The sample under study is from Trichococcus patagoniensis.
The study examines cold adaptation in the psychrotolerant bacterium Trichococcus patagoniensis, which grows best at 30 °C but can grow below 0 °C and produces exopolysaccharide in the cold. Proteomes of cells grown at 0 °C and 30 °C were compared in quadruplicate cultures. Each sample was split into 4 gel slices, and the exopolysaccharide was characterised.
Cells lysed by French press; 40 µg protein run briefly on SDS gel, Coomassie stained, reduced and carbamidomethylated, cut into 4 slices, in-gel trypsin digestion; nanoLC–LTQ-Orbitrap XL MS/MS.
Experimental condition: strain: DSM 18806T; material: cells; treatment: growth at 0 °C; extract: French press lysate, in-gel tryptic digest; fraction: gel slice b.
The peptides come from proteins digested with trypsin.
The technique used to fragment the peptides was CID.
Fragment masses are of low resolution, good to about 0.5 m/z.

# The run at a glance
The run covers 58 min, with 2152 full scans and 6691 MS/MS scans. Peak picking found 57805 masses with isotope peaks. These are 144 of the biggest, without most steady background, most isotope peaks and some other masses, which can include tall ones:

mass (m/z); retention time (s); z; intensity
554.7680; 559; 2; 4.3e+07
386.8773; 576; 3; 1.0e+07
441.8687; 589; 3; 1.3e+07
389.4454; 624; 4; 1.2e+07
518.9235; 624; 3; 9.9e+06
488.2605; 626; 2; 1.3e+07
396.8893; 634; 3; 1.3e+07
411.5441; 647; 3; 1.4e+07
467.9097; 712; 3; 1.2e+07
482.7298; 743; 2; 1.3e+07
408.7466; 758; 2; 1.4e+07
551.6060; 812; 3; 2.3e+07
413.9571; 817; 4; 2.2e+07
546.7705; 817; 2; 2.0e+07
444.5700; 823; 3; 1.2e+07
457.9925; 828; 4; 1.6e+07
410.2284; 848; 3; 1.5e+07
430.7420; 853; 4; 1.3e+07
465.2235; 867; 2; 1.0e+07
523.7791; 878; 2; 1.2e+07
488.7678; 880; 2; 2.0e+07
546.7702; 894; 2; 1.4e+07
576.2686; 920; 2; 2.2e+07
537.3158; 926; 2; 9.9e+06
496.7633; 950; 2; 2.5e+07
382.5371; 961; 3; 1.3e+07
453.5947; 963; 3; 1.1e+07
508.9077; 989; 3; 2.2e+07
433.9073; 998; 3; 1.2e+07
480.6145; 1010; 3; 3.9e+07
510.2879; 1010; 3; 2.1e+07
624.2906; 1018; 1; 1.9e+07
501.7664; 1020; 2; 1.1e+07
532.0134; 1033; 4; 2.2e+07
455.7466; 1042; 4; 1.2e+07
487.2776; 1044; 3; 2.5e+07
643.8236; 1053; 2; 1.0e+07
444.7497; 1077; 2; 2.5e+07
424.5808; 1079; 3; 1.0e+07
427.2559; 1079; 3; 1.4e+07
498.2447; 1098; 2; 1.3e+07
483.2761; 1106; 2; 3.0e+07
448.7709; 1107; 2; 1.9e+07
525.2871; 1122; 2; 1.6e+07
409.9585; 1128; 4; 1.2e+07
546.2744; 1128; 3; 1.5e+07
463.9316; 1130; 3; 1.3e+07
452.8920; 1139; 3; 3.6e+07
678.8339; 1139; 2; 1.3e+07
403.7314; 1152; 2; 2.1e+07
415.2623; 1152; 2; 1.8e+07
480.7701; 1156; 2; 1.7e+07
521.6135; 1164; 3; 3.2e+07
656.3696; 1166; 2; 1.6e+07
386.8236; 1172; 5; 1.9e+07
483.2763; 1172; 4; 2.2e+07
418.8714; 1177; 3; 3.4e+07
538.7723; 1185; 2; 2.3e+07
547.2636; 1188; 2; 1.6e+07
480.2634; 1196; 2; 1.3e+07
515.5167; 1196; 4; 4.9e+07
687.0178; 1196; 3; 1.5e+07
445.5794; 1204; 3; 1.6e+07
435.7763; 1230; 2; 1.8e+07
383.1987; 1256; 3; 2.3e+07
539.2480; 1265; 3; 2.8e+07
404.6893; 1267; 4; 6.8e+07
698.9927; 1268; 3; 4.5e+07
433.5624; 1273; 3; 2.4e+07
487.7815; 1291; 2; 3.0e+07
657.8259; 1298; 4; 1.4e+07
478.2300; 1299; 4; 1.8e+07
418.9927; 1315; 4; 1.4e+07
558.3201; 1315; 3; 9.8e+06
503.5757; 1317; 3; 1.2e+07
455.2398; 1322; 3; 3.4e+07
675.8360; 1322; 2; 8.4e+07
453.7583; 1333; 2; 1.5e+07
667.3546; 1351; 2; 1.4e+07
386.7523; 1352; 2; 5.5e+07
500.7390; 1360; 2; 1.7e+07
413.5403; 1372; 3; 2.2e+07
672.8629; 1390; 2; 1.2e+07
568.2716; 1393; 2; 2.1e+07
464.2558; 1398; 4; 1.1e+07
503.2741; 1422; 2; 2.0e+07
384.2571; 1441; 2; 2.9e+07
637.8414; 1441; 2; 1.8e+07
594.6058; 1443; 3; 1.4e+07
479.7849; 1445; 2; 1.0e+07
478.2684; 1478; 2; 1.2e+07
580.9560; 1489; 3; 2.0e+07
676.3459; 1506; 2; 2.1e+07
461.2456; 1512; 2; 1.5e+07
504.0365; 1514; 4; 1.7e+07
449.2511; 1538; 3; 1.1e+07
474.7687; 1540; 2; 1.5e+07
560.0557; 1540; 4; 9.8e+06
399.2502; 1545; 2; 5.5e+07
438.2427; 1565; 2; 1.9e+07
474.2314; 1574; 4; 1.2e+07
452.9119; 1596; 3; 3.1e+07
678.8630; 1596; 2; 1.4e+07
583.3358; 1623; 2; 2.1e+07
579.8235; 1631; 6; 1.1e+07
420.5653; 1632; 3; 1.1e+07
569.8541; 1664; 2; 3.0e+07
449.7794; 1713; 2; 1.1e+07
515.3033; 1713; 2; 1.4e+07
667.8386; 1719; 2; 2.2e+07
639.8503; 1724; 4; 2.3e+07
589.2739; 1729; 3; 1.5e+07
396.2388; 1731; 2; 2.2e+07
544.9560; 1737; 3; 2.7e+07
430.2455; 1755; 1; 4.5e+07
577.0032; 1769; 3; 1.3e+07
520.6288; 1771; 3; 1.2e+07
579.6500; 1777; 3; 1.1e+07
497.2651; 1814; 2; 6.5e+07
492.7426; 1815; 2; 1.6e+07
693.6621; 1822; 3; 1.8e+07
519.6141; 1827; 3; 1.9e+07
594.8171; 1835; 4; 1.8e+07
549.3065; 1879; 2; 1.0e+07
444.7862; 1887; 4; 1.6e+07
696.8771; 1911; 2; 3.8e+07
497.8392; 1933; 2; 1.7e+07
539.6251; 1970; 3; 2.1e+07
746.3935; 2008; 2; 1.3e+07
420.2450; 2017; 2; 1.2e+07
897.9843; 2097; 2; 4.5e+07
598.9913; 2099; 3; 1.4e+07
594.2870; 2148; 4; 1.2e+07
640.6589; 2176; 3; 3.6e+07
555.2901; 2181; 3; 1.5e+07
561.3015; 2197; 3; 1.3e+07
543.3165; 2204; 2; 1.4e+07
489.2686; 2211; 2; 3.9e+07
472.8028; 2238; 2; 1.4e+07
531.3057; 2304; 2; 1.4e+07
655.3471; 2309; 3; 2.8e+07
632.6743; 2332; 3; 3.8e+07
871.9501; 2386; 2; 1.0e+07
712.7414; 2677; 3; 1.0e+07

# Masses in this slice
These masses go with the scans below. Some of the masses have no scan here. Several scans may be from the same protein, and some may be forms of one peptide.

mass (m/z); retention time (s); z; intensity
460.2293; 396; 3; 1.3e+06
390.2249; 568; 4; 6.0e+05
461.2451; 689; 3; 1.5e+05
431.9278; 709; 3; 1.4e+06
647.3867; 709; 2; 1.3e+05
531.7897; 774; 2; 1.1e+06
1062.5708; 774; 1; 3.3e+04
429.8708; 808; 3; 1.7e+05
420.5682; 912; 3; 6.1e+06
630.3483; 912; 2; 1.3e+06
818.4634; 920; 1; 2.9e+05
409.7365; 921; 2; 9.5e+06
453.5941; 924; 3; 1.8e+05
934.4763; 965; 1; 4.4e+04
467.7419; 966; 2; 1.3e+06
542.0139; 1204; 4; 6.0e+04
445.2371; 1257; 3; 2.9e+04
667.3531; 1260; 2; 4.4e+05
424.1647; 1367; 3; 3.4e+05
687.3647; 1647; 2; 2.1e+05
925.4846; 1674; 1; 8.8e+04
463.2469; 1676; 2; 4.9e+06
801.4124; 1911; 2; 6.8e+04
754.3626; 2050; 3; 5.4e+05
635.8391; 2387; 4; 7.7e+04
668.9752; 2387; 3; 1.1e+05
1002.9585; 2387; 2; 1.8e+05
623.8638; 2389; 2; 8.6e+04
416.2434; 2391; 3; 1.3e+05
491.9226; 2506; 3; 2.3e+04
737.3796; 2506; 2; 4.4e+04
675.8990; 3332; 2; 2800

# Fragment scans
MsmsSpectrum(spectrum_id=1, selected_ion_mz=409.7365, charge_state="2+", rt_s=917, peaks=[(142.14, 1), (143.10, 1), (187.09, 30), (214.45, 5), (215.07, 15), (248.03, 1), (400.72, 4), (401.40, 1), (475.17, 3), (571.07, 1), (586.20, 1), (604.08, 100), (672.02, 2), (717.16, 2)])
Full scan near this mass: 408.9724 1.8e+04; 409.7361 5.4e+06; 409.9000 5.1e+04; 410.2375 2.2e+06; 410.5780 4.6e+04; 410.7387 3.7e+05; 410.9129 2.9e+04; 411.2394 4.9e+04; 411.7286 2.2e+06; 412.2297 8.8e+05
Matches:
1. TIENLTK	99%
Source protein: DEAD-box ATP-dependent RNA helicase CshA (cshA, A0A2T5IF61)
Peak annotations:
* 248.03 = y2 +TK
* 475.17 = y4 +NL
* 604.08 = y5 +E
* 717.16 = y6 +I
* 215.07 = b2 +TI
* 571.07 = b5 +ENL
* 187.09 = a2
* 400.72 = precursor-H2O++

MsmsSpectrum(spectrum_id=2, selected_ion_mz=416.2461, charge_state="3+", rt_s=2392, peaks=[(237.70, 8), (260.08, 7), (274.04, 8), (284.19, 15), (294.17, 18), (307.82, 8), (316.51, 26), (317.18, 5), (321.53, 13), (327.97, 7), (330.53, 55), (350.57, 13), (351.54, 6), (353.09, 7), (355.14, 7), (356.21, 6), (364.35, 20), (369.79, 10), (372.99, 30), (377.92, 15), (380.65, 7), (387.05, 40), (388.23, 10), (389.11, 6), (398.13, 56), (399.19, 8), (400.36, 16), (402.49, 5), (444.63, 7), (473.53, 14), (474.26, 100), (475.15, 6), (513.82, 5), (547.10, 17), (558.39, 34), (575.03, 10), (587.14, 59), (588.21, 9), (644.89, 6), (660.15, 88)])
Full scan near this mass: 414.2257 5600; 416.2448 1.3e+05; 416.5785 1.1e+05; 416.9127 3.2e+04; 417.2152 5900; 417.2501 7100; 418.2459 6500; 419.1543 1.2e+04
Matches:
1. MKATDLIDVLK	98%
Source protein: UDP-N-acetylmuramyl-tripeptide synthetase (murE, A0A2T5IMI4)
Peak annotations:
* 474.26 = y4
* 237.70 = y4++
* 587.14 = y5 +I
* 294.17 = y5++
* 350.57 = y6++ +L
* 558.39 = y10++
* 547.10 = b5
* 274.04 = b5++
* 660.15 = b6 +L
* 330.53 = b6++
* 387.05 = b7++ +I
* 444.63 = b8++ +D
* 321.53 = b6-H2O++
* 475.15 = y4 isotope
* 588.21 = y5 isotope

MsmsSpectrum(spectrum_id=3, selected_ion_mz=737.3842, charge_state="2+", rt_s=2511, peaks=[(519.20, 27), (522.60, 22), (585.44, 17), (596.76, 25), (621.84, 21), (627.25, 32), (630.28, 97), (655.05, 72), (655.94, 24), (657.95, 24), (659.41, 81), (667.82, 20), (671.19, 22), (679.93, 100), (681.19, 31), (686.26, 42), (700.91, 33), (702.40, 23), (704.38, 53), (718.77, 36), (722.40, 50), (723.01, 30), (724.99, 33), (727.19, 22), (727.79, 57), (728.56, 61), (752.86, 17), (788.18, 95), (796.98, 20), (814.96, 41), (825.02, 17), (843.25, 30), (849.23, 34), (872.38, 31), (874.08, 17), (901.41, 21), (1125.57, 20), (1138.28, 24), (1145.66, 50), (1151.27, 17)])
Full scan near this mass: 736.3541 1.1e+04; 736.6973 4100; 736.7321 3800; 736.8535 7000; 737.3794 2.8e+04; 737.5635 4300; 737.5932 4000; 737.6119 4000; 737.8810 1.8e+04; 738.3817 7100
Matches:
1. LTNPFLEPSWNR	99%
Source protein: Glucose-6-phosphate 1-dehydrogenase (zwf, A0A2T5IIY8)
Peak annotations:
* 659.41 = y5
* 788.18 = y6 +E
* 901.41 = y7 +L
* 1145.66 = y9 +PF
* 630.28 = y10++ +N
* 686.26 = b6
* 728.56 = precursor-H2O++

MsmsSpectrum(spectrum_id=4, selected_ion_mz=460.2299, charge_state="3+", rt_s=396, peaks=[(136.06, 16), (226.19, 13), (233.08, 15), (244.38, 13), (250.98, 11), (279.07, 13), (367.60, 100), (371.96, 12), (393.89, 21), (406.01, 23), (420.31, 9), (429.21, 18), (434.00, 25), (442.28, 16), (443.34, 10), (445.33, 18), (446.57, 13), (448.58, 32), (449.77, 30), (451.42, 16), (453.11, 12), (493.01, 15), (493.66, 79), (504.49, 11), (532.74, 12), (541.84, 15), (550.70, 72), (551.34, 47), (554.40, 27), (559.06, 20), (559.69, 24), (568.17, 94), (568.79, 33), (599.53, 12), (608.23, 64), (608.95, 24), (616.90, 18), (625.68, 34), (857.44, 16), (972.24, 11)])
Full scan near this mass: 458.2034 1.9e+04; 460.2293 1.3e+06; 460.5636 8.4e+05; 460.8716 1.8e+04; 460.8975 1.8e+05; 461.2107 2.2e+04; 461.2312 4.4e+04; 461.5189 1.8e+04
Matches:
1. YDDKRGGGSAGAPK	99%
Source protein: DEAD-box ATP-dependent RNA helicase CshA (cshA, A0A2T5IF61)
Peak annotations:
* 244.38 = y2 +PK
* 857.44 = y10
* 429.21 = y10++
* 493.66 = y11++ +K
* 550.70 = y12++ +D
* 367.60 = y12+++
* 608.23 = y13++ +D
* 279.07 = b2 +YD
* 504.49 = b10++
* 532.74 = b11++ +G
* 568.17 = b12++ +A
* 616.90 = b13++ +P
* 226.19 = y2-H2O
* 420.31 = y10-H2O++
* 541.84 = y12-H2O++
* 599.53 = y13-H2O++
* 250.98 = a2
* 136.06 = imm Y

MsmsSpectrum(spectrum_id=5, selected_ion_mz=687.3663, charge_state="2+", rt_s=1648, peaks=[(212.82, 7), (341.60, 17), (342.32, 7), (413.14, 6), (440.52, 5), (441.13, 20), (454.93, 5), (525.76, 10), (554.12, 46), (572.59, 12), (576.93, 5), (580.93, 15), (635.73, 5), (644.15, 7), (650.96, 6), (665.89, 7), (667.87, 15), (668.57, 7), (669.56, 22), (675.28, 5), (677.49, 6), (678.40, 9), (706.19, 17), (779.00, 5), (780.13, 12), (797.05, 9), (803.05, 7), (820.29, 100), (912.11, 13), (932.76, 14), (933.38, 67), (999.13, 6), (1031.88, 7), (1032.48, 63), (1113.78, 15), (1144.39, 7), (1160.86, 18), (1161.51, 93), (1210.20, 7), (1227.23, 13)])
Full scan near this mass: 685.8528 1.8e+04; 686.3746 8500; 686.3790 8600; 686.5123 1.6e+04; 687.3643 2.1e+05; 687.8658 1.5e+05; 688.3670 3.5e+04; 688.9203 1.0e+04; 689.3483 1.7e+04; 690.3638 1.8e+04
Matches:
1. IVEVLNEDSDLK	99%
Source protein: ATP-binding cassette subfamily B protein (C8U37_103189, A0A2T5IPT7)
Peak annotations:
* 576.93 = y5
* 706.19 = y6 +E
* 820.29 = y7 +N
* 933.38 = y8 +L
* 1032.48 = y9 +V
* 1161.51 = y10 +E
* 212.82 = b2 +IV
* 342.32 = b3 +E
* 441.13 = b4 +V
* 554.12 = b5 +L
* 912.11 = b8 +NED
* 999.13 = b9 +S
* 1144.39 = y10-NH3
* 780.13 = b7-NH3
* 413.14 = a4
* 678.40 = precursor-H2O++

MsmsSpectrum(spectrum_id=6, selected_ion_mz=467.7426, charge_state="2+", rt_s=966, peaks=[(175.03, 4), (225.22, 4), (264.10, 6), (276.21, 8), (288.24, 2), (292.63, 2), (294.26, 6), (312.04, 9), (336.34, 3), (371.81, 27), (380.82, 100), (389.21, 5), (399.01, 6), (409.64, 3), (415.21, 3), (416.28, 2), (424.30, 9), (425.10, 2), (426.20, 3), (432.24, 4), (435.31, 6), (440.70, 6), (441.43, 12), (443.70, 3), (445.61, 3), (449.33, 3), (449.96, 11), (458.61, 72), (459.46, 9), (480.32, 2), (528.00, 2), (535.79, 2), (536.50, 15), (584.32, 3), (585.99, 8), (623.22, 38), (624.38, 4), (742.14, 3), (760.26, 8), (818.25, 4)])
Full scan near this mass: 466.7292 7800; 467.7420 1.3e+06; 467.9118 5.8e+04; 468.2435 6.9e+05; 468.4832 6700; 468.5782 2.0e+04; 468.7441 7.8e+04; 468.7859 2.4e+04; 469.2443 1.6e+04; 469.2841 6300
Matches:
1. SSHSFTIR	99%
Source protein: DEAD-box ATP-dependent RNA helicase CshA (cshA, A0A2T5IF61)
Peak annotations:
* 288.24 = y2 +IR
* 389.21 = y3 +T
* 623.22 = y5 +SF
* 424.30 = y7++ +SH
* 312.04 = b3 +SSH
* 399.01 = b4 +S
* 371.81 = y6-H2O++ or b7-H2O++
* 380.82 = y6++ or b7++
* 760.26 = b7 or y6
* 458.61 = precursor-H2O++
* 624.38 = y5 isotope

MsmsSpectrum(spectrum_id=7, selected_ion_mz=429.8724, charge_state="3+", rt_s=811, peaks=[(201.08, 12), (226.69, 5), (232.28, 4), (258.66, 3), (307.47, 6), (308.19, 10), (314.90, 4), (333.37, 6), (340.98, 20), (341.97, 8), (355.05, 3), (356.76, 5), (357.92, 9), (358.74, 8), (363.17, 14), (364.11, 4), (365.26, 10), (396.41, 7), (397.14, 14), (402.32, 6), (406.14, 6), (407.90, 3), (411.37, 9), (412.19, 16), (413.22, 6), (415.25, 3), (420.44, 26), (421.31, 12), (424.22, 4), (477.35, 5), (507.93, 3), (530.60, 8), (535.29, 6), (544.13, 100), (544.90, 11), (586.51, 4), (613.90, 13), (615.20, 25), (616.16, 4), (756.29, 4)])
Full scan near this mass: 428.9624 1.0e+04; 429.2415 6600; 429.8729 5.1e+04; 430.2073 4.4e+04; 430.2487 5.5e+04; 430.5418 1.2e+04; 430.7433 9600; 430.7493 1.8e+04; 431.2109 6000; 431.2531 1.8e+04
Matches:
1. AEPIHEYESGR	75%
Source protein: non-specific serine/threonine protein kinase (C8U37_101263, A0A2T5IRH8), if the peptide is right
Peak annotations:
* 232.28 = y2 +GR
* 544.13 = y9++
* 201.08 = b2 +AE
* 411.37 = b4 +PI

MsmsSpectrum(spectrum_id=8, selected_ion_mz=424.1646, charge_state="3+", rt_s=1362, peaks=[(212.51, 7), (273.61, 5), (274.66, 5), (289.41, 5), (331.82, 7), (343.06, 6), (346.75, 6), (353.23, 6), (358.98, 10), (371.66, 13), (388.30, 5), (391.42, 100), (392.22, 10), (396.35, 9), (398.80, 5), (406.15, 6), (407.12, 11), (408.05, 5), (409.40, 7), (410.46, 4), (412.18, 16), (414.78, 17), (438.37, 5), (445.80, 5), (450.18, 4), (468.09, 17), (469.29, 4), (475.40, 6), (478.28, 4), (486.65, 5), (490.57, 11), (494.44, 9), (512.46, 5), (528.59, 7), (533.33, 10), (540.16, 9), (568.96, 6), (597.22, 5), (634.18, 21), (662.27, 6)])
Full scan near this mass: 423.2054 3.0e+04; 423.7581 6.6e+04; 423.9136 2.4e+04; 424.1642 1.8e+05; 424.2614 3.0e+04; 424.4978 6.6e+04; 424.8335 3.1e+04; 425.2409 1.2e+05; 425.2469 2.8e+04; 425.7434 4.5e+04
Matches: no reliable match

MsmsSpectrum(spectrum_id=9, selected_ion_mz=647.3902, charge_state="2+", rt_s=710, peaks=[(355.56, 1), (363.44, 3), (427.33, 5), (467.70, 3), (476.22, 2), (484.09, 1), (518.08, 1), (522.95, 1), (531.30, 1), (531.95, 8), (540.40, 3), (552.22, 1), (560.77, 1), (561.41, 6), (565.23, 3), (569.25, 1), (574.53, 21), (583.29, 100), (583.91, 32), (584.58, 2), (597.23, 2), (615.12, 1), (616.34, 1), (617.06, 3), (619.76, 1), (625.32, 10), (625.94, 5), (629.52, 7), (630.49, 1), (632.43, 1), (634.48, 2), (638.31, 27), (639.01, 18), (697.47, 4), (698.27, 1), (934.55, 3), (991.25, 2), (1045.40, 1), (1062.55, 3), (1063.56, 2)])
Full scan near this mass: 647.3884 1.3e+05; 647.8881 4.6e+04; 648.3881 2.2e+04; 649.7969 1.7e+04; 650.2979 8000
Matches:
1. ITPERPLPSRK	98%
Source protein: DEAD-box ATP-dependent RNA helicase CshA (cshA, A0A2T5IF61)
Peak annotations:
* 697.47 = y6
* 427.33 = y7++ +R
* 540.40 = y9++ +PE
* 597.23 = b5
* 574.53 = b10++
* 583.29 = y5-NH3
* 1062.55 = y9-NH3
* 638.31 = precursor-H2O++
* 698.27 = y6 isotope
* 1063.56 = y9-NH3 isotope

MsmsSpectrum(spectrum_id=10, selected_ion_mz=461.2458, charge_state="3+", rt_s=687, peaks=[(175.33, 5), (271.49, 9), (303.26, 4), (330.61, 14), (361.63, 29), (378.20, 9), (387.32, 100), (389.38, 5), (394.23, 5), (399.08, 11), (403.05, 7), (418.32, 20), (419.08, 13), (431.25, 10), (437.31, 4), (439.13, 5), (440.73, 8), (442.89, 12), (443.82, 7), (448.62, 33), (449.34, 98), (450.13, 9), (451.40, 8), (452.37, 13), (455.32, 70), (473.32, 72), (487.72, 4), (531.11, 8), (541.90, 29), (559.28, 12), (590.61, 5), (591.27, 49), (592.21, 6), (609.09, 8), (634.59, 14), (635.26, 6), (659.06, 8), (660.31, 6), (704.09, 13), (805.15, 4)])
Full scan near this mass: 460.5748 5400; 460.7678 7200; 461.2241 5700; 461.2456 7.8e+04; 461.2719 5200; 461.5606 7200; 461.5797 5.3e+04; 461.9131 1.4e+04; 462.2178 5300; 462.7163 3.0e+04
Matches:
1. EGIHGDLTQQKR	99%
Source protein: DEAD-box ATP-dependent RNA helicase CshA (cshA, A0A2T5IF61)
Peak annotations:
* 303.26 = y2 +KR
* 431.25 = y3 +Q
* 559.28 = y4 +Q
* 660.31 = y5 +T
* 330.61 = y5++
* 387.32 = y6++ +L
* 473.32 = y8++ +GD
* 541.90 = y9++ +H
* 418.32 = y11+++ +GI
* 437.31 = b4
* 609.09 = b6 +GD
* 378.20 = y6-H2O++
* 361.63 = b7++ or y9+++
* 455.32 = precursor-H2O+++

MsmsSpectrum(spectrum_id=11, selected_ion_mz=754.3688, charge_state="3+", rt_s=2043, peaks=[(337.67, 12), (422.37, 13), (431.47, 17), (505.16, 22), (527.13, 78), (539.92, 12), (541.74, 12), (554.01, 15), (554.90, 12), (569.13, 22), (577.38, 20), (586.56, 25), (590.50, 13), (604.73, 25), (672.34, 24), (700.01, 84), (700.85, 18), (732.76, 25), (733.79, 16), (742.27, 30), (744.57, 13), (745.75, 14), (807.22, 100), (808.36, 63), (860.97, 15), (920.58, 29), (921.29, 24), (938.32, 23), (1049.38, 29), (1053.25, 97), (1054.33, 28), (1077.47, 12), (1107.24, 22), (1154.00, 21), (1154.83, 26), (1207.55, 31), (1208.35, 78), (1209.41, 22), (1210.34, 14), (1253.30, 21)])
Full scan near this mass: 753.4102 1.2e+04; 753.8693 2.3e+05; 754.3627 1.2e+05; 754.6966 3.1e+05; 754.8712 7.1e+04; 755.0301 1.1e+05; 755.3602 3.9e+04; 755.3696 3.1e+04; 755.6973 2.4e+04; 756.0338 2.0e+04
Matches:
1. AGKEGMSVTFVTPNEM[Oxidation]DYLR	90%
Source protein: DEAD-box ATP-dependent RNA helicase CshA (cshA, A0A2T5IF61)
Peak annotations:
* 1053.25 = y8
* 527.13 = y8++
* 1253.30 = y10 +VT
* 938.32 = y16++
* 505.16 = b10++
* 1107.24 = b11 +V
* 554.01 = b11++
* 1208.35 = b12 +T
* 604.73 = b12++
* 742.27 = y12-H2O++ or b8-H2O
* 1054.33 = y8 isotope
* 1209.41 = b12 isotope

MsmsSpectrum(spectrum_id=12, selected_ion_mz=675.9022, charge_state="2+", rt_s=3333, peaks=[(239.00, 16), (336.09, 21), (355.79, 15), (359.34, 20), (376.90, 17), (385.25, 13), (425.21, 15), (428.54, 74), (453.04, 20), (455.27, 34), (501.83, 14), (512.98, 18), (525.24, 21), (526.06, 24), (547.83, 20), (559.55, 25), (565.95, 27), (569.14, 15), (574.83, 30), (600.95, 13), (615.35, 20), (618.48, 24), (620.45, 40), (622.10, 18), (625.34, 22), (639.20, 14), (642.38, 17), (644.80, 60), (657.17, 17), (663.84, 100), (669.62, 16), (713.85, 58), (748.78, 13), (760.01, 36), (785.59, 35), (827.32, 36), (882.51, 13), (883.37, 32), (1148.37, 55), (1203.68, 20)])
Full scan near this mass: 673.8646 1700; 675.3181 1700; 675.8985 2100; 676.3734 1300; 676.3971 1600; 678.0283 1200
Matches:
1. TTVTYLVEAILK	90%
Source protein: UDP-N-acetylmuramyl-tripeptide synthetase (murE, A0A2T5IMI4)
Peak annotations:
* 785.59 = y7
* 525.24 = y9++ +TY
* 1148.37 = y10 +V
* 574.83 = y10++
* 625.34 = y11++ +T
* 565.95 = b5
* 547.83 = b5-H2O

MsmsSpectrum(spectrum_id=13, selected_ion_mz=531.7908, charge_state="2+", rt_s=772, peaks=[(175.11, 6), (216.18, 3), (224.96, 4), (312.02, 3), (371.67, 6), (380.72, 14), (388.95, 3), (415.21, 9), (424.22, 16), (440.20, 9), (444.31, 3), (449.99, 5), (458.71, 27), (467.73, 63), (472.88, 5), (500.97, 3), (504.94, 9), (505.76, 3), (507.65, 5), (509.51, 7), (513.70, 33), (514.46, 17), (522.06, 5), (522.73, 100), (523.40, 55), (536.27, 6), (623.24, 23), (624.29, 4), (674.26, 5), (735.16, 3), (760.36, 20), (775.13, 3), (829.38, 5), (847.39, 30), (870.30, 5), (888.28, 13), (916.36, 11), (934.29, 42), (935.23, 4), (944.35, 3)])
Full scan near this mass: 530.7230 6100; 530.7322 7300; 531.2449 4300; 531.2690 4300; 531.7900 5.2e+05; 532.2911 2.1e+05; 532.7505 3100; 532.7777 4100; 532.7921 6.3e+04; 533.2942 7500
Against scan 6, the neutral mass is about 128.10 Da heavier. Shared peaks include scan 6's y5 and y7++. Shifted by that mass: scan 6's b3 to 440.20 (b4 here).
Matches:
1. KSSHSFTIR	99%
Source protein: DEAD-box ATP-dependent RNA helicase CshA (cshA, A0A2T5IF61)
Peak annotations:
* 175.11 = y1 +R
* 536.27 = y4 +FTI
* 623.24 = y5 +S
* 760.36 = y6 +H
* 380.72 = y6++
* 847.39 = y7 +S
* 424.22 = y7++
* 934.29 = y8 +S
* 467.73 = y8++
* 216.18 = b2 +KS
* 440.20 = b4 +SH
* 674.26 = b6 +SF
* 888.28 = b8 +TI
* 371.67 = y6-H2O++
* 829.38 = y7-H2O
* 415.21 = y7-H2O++
* 916.36 = y8-H2O
* 458.71 = y8-H2O++
* 870.30 = b8-H2O
* 522.73 = precursor-H2O++
* 624.29 = y5 isotope
* 935.23 = y8 isotope

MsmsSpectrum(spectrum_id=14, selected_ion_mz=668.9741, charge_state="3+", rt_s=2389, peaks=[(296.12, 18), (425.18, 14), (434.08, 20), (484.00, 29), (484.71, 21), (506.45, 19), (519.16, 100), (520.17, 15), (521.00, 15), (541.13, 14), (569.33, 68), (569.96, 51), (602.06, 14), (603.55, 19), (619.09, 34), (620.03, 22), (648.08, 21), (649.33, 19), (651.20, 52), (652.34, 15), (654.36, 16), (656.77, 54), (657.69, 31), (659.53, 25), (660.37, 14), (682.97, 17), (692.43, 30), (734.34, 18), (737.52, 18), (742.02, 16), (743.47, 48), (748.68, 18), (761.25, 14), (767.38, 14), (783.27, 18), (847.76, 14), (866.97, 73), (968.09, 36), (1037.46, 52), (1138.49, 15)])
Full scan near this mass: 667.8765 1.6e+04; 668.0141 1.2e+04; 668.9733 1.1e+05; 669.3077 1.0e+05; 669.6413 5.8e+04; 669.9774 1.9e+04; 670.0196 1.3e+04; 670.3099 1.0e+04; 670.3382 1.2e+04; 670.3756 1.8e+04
Matches:
1. EGM[Oxidation]SVTFVTPNEMDYLR	90%
Source protein: DEAD-box ATP-dependent RNA helicase CshA (cshA, A0A2T5IF61)
Peak annotations:
* 519.16 = y8++
* 1138.49 = y9 +T
* 569.33 = y9++
* 619.09 = y10++ +V
* 692.43 = y11++ +F
* 743.47 = y12++ +T
* 866.97 = b8
* 434.08 = b8++
* 968.09 = b9 +T
* 484.71 = b9++
* 654.36 = b12++ +PNE
* 734.34 = y12-H2O++
* 425.18 = b8-H2O++

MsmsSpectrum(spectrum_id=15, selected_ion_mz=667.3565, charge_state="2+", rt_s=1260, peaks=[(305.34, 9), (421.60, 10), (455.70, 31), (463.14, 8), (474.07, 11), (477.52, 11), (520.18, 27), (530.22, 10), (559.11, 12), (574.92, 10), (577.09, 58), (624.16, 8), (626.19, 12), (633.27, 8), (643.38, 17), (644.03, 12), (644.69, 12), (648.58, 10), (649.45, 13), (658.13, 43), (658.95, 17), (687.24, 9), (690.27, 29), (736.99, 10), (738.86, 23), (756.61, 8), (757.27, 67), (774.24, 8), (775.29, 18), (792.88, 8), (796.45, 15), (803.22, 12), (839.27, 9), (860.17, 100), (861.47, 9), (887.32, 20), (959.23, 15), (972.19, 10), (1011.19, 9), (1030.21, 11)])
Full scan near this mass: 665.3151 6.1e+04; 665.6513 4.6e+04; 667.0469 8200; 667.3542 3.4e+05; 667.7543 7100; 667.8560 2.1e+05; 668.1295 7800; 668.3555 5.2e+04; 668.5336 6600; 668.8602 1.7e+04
Matches:
1. SGETVGIIGGTGSAK	99%
Source protein: ATP-binding cassette subfamily B protein (C8U37_103189, A0A2T5IPT7)
Peak annotations:
* 463.14 = y5
* 520.18 = y6 +G
* 577.09 = y7 +G
* 690.27 = y8 +I
* 803.22 = y9 +I
* 860.17 = y10 +G
* 959.23 = y11 +V
* 474.07 = b5
* 644.03 = b7 +GI
* 757.27 = b8 +I
* 972.19 = b11 +GGT
* 559.11 = y7-H2O
* 626.19 = b7-H2O
* 1011.19 = b12-H2O
* 658.13 = precursor-H2O++

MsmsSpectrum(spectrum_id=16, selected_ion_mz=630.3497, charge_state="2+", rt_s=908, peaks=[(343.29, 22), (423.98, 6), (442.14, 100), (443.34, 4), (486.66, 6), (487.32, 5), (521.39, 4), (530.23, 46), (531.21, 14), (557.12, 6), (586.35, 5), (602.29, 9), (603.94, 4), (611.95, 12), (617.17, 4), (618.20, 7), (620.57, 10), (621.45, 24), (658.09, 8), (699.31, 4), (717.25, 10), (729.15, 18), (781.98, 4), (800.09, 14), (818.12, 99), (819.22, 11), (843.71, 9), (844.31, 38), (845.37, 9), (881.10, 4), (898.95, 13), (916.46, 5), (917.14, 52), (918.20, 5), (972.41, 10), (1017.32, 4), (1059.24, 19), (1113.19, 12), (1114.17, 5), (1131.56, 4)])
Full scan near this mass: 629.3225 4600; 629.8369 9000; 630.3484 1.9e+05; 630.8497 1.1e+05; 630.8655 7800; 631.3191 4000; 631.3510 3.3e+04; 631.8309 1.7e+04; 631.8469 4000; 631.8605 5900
Matches:
1. SLSKDATDVPVK	99%
Source protein: DEAD-box ATP-dependent RNA helicase CshA (cshA, A0A2T5IF61)
Peak annotations:
* 442.14 = y4
* 557.12 = y5 +D
* 658.09 = y6 +T
* 729.15 = y7 +A
* 844.31 = y8 +D
* 972.41 = y9 +K
* 486.66 = y9++
* 1059.24 = y10 +S
* 530.23 = y10++
* 602.29 = b6
* 818.12 = b8 +TD
* 917.14 = b9 +V
* 1113.19 = b11 +PV
* 423.98 = y4-H2O
* 800.09 = b8-H2O
* 621.45 = precursor-H2O++
* 443.34 = y4 isotope
* 819.22 = b8 isotope
* 845.37 = y8 isotope
* 918.20 = b9 isotope
* 1114.17 = b11 isotope

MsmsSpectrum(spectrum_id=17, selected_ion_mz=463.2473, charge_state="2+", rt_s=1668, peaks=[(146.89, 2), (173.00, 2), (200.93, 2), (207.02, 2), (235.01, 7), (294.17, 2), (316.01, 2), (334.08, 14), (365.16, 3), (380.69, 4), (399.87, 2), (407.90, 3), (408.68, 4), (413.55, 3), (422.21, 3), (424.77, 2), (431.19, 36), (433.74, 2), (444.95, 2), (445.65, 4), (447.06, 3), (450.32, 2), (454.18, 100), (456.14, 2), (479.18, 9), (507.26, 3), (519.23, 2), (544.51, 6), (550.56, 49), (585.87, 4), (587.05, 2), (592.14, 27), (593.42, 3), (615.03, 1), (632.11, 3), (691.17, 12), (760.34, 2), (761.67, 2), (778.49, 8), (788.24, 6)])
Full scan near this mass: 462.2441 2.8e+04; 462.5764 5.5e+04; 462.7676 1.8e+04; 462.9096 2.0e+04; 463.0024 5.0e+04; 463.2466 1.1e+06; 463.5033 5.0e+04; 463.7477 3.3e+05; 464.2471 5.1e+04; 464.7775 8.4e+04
Matches:
1. M[Oxidation]SVLNAFK	99%
Source protein: DEAD-box ATP-dependent RNA helicase CshA (cshA, A0A2T5IF61)
Peak annotations:
* 294.17 = y2 +FK
* 365.16 = y3 +A
* 479.18 = y4 +N
* 592.14 = y5 +L
* 691.17 = y6 +V
* 778.49 = y7 +S
* 235.01 = b2 +M[Oxidation]S
* 334.08 = b3 +V
* 447.06 = b4 +L
* 632.11 = b6 +NA
* 760.34 = y7-H2O
* 316.01 = b3-H2O
* 207.02 = a2
* 454.18 = precursor-H2O++

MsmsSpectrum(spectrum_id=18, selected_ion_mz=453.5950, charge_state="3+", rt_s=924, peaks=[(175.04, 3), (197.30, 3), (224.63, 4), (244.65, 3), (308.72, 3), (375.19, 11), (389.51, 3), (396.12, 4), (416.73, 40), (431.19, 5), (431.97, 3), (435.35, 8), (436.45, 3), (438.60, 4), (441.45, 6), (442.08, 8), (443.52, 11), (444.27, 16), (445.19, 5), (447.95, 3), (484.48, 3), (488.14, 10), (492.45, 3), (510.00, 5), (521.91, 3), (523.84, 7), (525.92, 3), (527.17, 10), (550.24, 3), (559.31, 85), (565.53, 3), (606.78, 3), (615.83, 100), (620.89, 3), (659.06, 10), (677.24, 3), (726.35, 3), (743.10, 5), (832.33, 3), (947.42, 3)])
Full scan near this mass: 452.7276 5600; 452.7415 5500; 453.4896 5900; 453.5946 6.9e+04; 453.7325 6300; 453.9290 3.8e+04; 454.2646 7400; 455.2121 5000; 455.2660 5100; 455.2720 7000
Matches:
1. KIAVDSEKLAER	99%
Source protein: Ferrous iron transport protein B (C8U37_10218, A0A2T5IQ14)
Peak annotations:
* 175.04 = y1 +R
* 375.19 = y3 +AE
* 488.14 = y4 +L
* 244.65 = y4++
* 308.72 = y5++ +K
* 832.33 = y7 +SE
* 416.73 = y7++
* 947.42 = y8 +D
* 523.84 = y9++ +V
* 559.31 = y10++ +A
* 615.83 = y11++ +I
* 527.17 = b5

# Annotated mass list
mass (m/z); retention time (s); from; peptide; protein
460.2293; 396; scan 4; YDDKRGGGSAGAPK; cshA
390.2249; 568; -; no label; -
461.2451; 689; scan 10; EGIHGDLTQQKR; cshA
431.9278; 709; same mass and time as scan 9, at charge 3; ITPERPLPSRK; cshA
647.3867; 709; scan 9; ITPERPLPSRK; cshA
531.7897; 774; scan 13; KSSHSFTIR; cshA
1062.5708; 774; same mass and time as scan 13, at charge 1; KSSHSFTIR; cshA
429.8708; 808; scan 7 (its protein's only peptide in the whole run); AEPIHEYESGR (uncertain); non-specific serine/threonine protein kinase (A0A2T5IRH8), if the peptide is right (rests on one peptide)
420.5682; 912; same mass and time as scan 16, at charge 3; SLSKDATDVPVK; cshA
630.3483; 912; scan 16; SLSKDATDVPVK; cshA
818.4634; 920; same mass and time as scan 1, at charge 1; TIENLTK; cshA
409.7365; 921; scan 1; TIENLTK; cshA
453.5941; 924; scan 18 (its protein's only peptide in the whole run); KIAVDSEKLAER; Ferrous iron transport protein B (A0A2T5IQ14) (rests on one peptide)
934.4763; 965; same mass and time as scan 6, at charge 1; SSHSFTIR; cshA
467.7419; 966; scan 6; SSHSFTIR; cshA
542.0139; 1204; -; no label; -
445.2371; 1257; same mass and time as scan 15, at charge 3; SGETVGIIGGTGSAK; ATP-binding cassette subfamily B protein (A0A2T5IPT7)
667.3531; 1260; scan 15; SGETVGIIGGTGSAK; ATP-binding cassette subfamily B protein (A0A2T5IPT7)
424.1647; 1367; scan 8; no label; -
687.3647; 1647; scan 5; IVEVLNEDSDLK; ATP-binding cassette subfamily B protein (A0A2T5IPT7)
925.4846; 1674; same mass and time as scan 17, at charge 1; M[Oxidation]SVLNAFK; cshA
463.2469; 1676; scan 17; M[Oxidation]SVLNAFK; cshA
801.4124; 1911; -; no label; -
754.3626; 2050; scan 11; AGKEGMSVTFVTPNEM[Oxidation]DYLR; cshA
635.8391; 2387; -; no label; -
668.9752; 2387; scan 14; EGM[Oxidation]SVTFVTPNEMDYLR; cshA
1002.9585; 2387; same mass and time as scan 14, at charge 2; EGM[Oxidation]SVTFVTPNEMDYLR; cshA
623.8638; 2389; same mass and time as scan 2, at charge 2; MKATDLIDVLK; murE
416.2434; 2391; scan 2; MKATDLIDVLK; murE
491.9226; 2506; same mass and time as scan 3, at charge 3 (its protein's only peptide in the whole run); LTNPFLEPSWNR; zwf (rests on one peptide)
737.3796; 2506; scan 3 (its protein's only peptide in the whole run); LTNPFLEPSWNR; zwf (rests on one peptide)
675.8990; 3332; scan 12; TTVTYLVEAILK; murE

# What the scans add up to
- Scans 1, 4, 6, 9, 10, 11, 13, 14, 16 and 17: 10 peptides of DEAD-box ATP-dependent RNA helicase CshA (cshA, A0A2T5IF61). These scans cover residues 267-286, 333-359, 420-442 and 498-520 of its 524 residues.
- Scans 2 and 12: 2 peptides of UDP-N-acetylmuramyl-tripeptide synthetase (murE, A0A2T5IMI4). These scans cover residues 1-11 and 118-129 of its 497 residues.
- Scans 5 and 15: 2 peptides of ATP-binding cassette subfamily B protein (C8U37_103189, A0A2T5IPT7). These scans cover residues 307-318 and 359-373 of its 579 residues.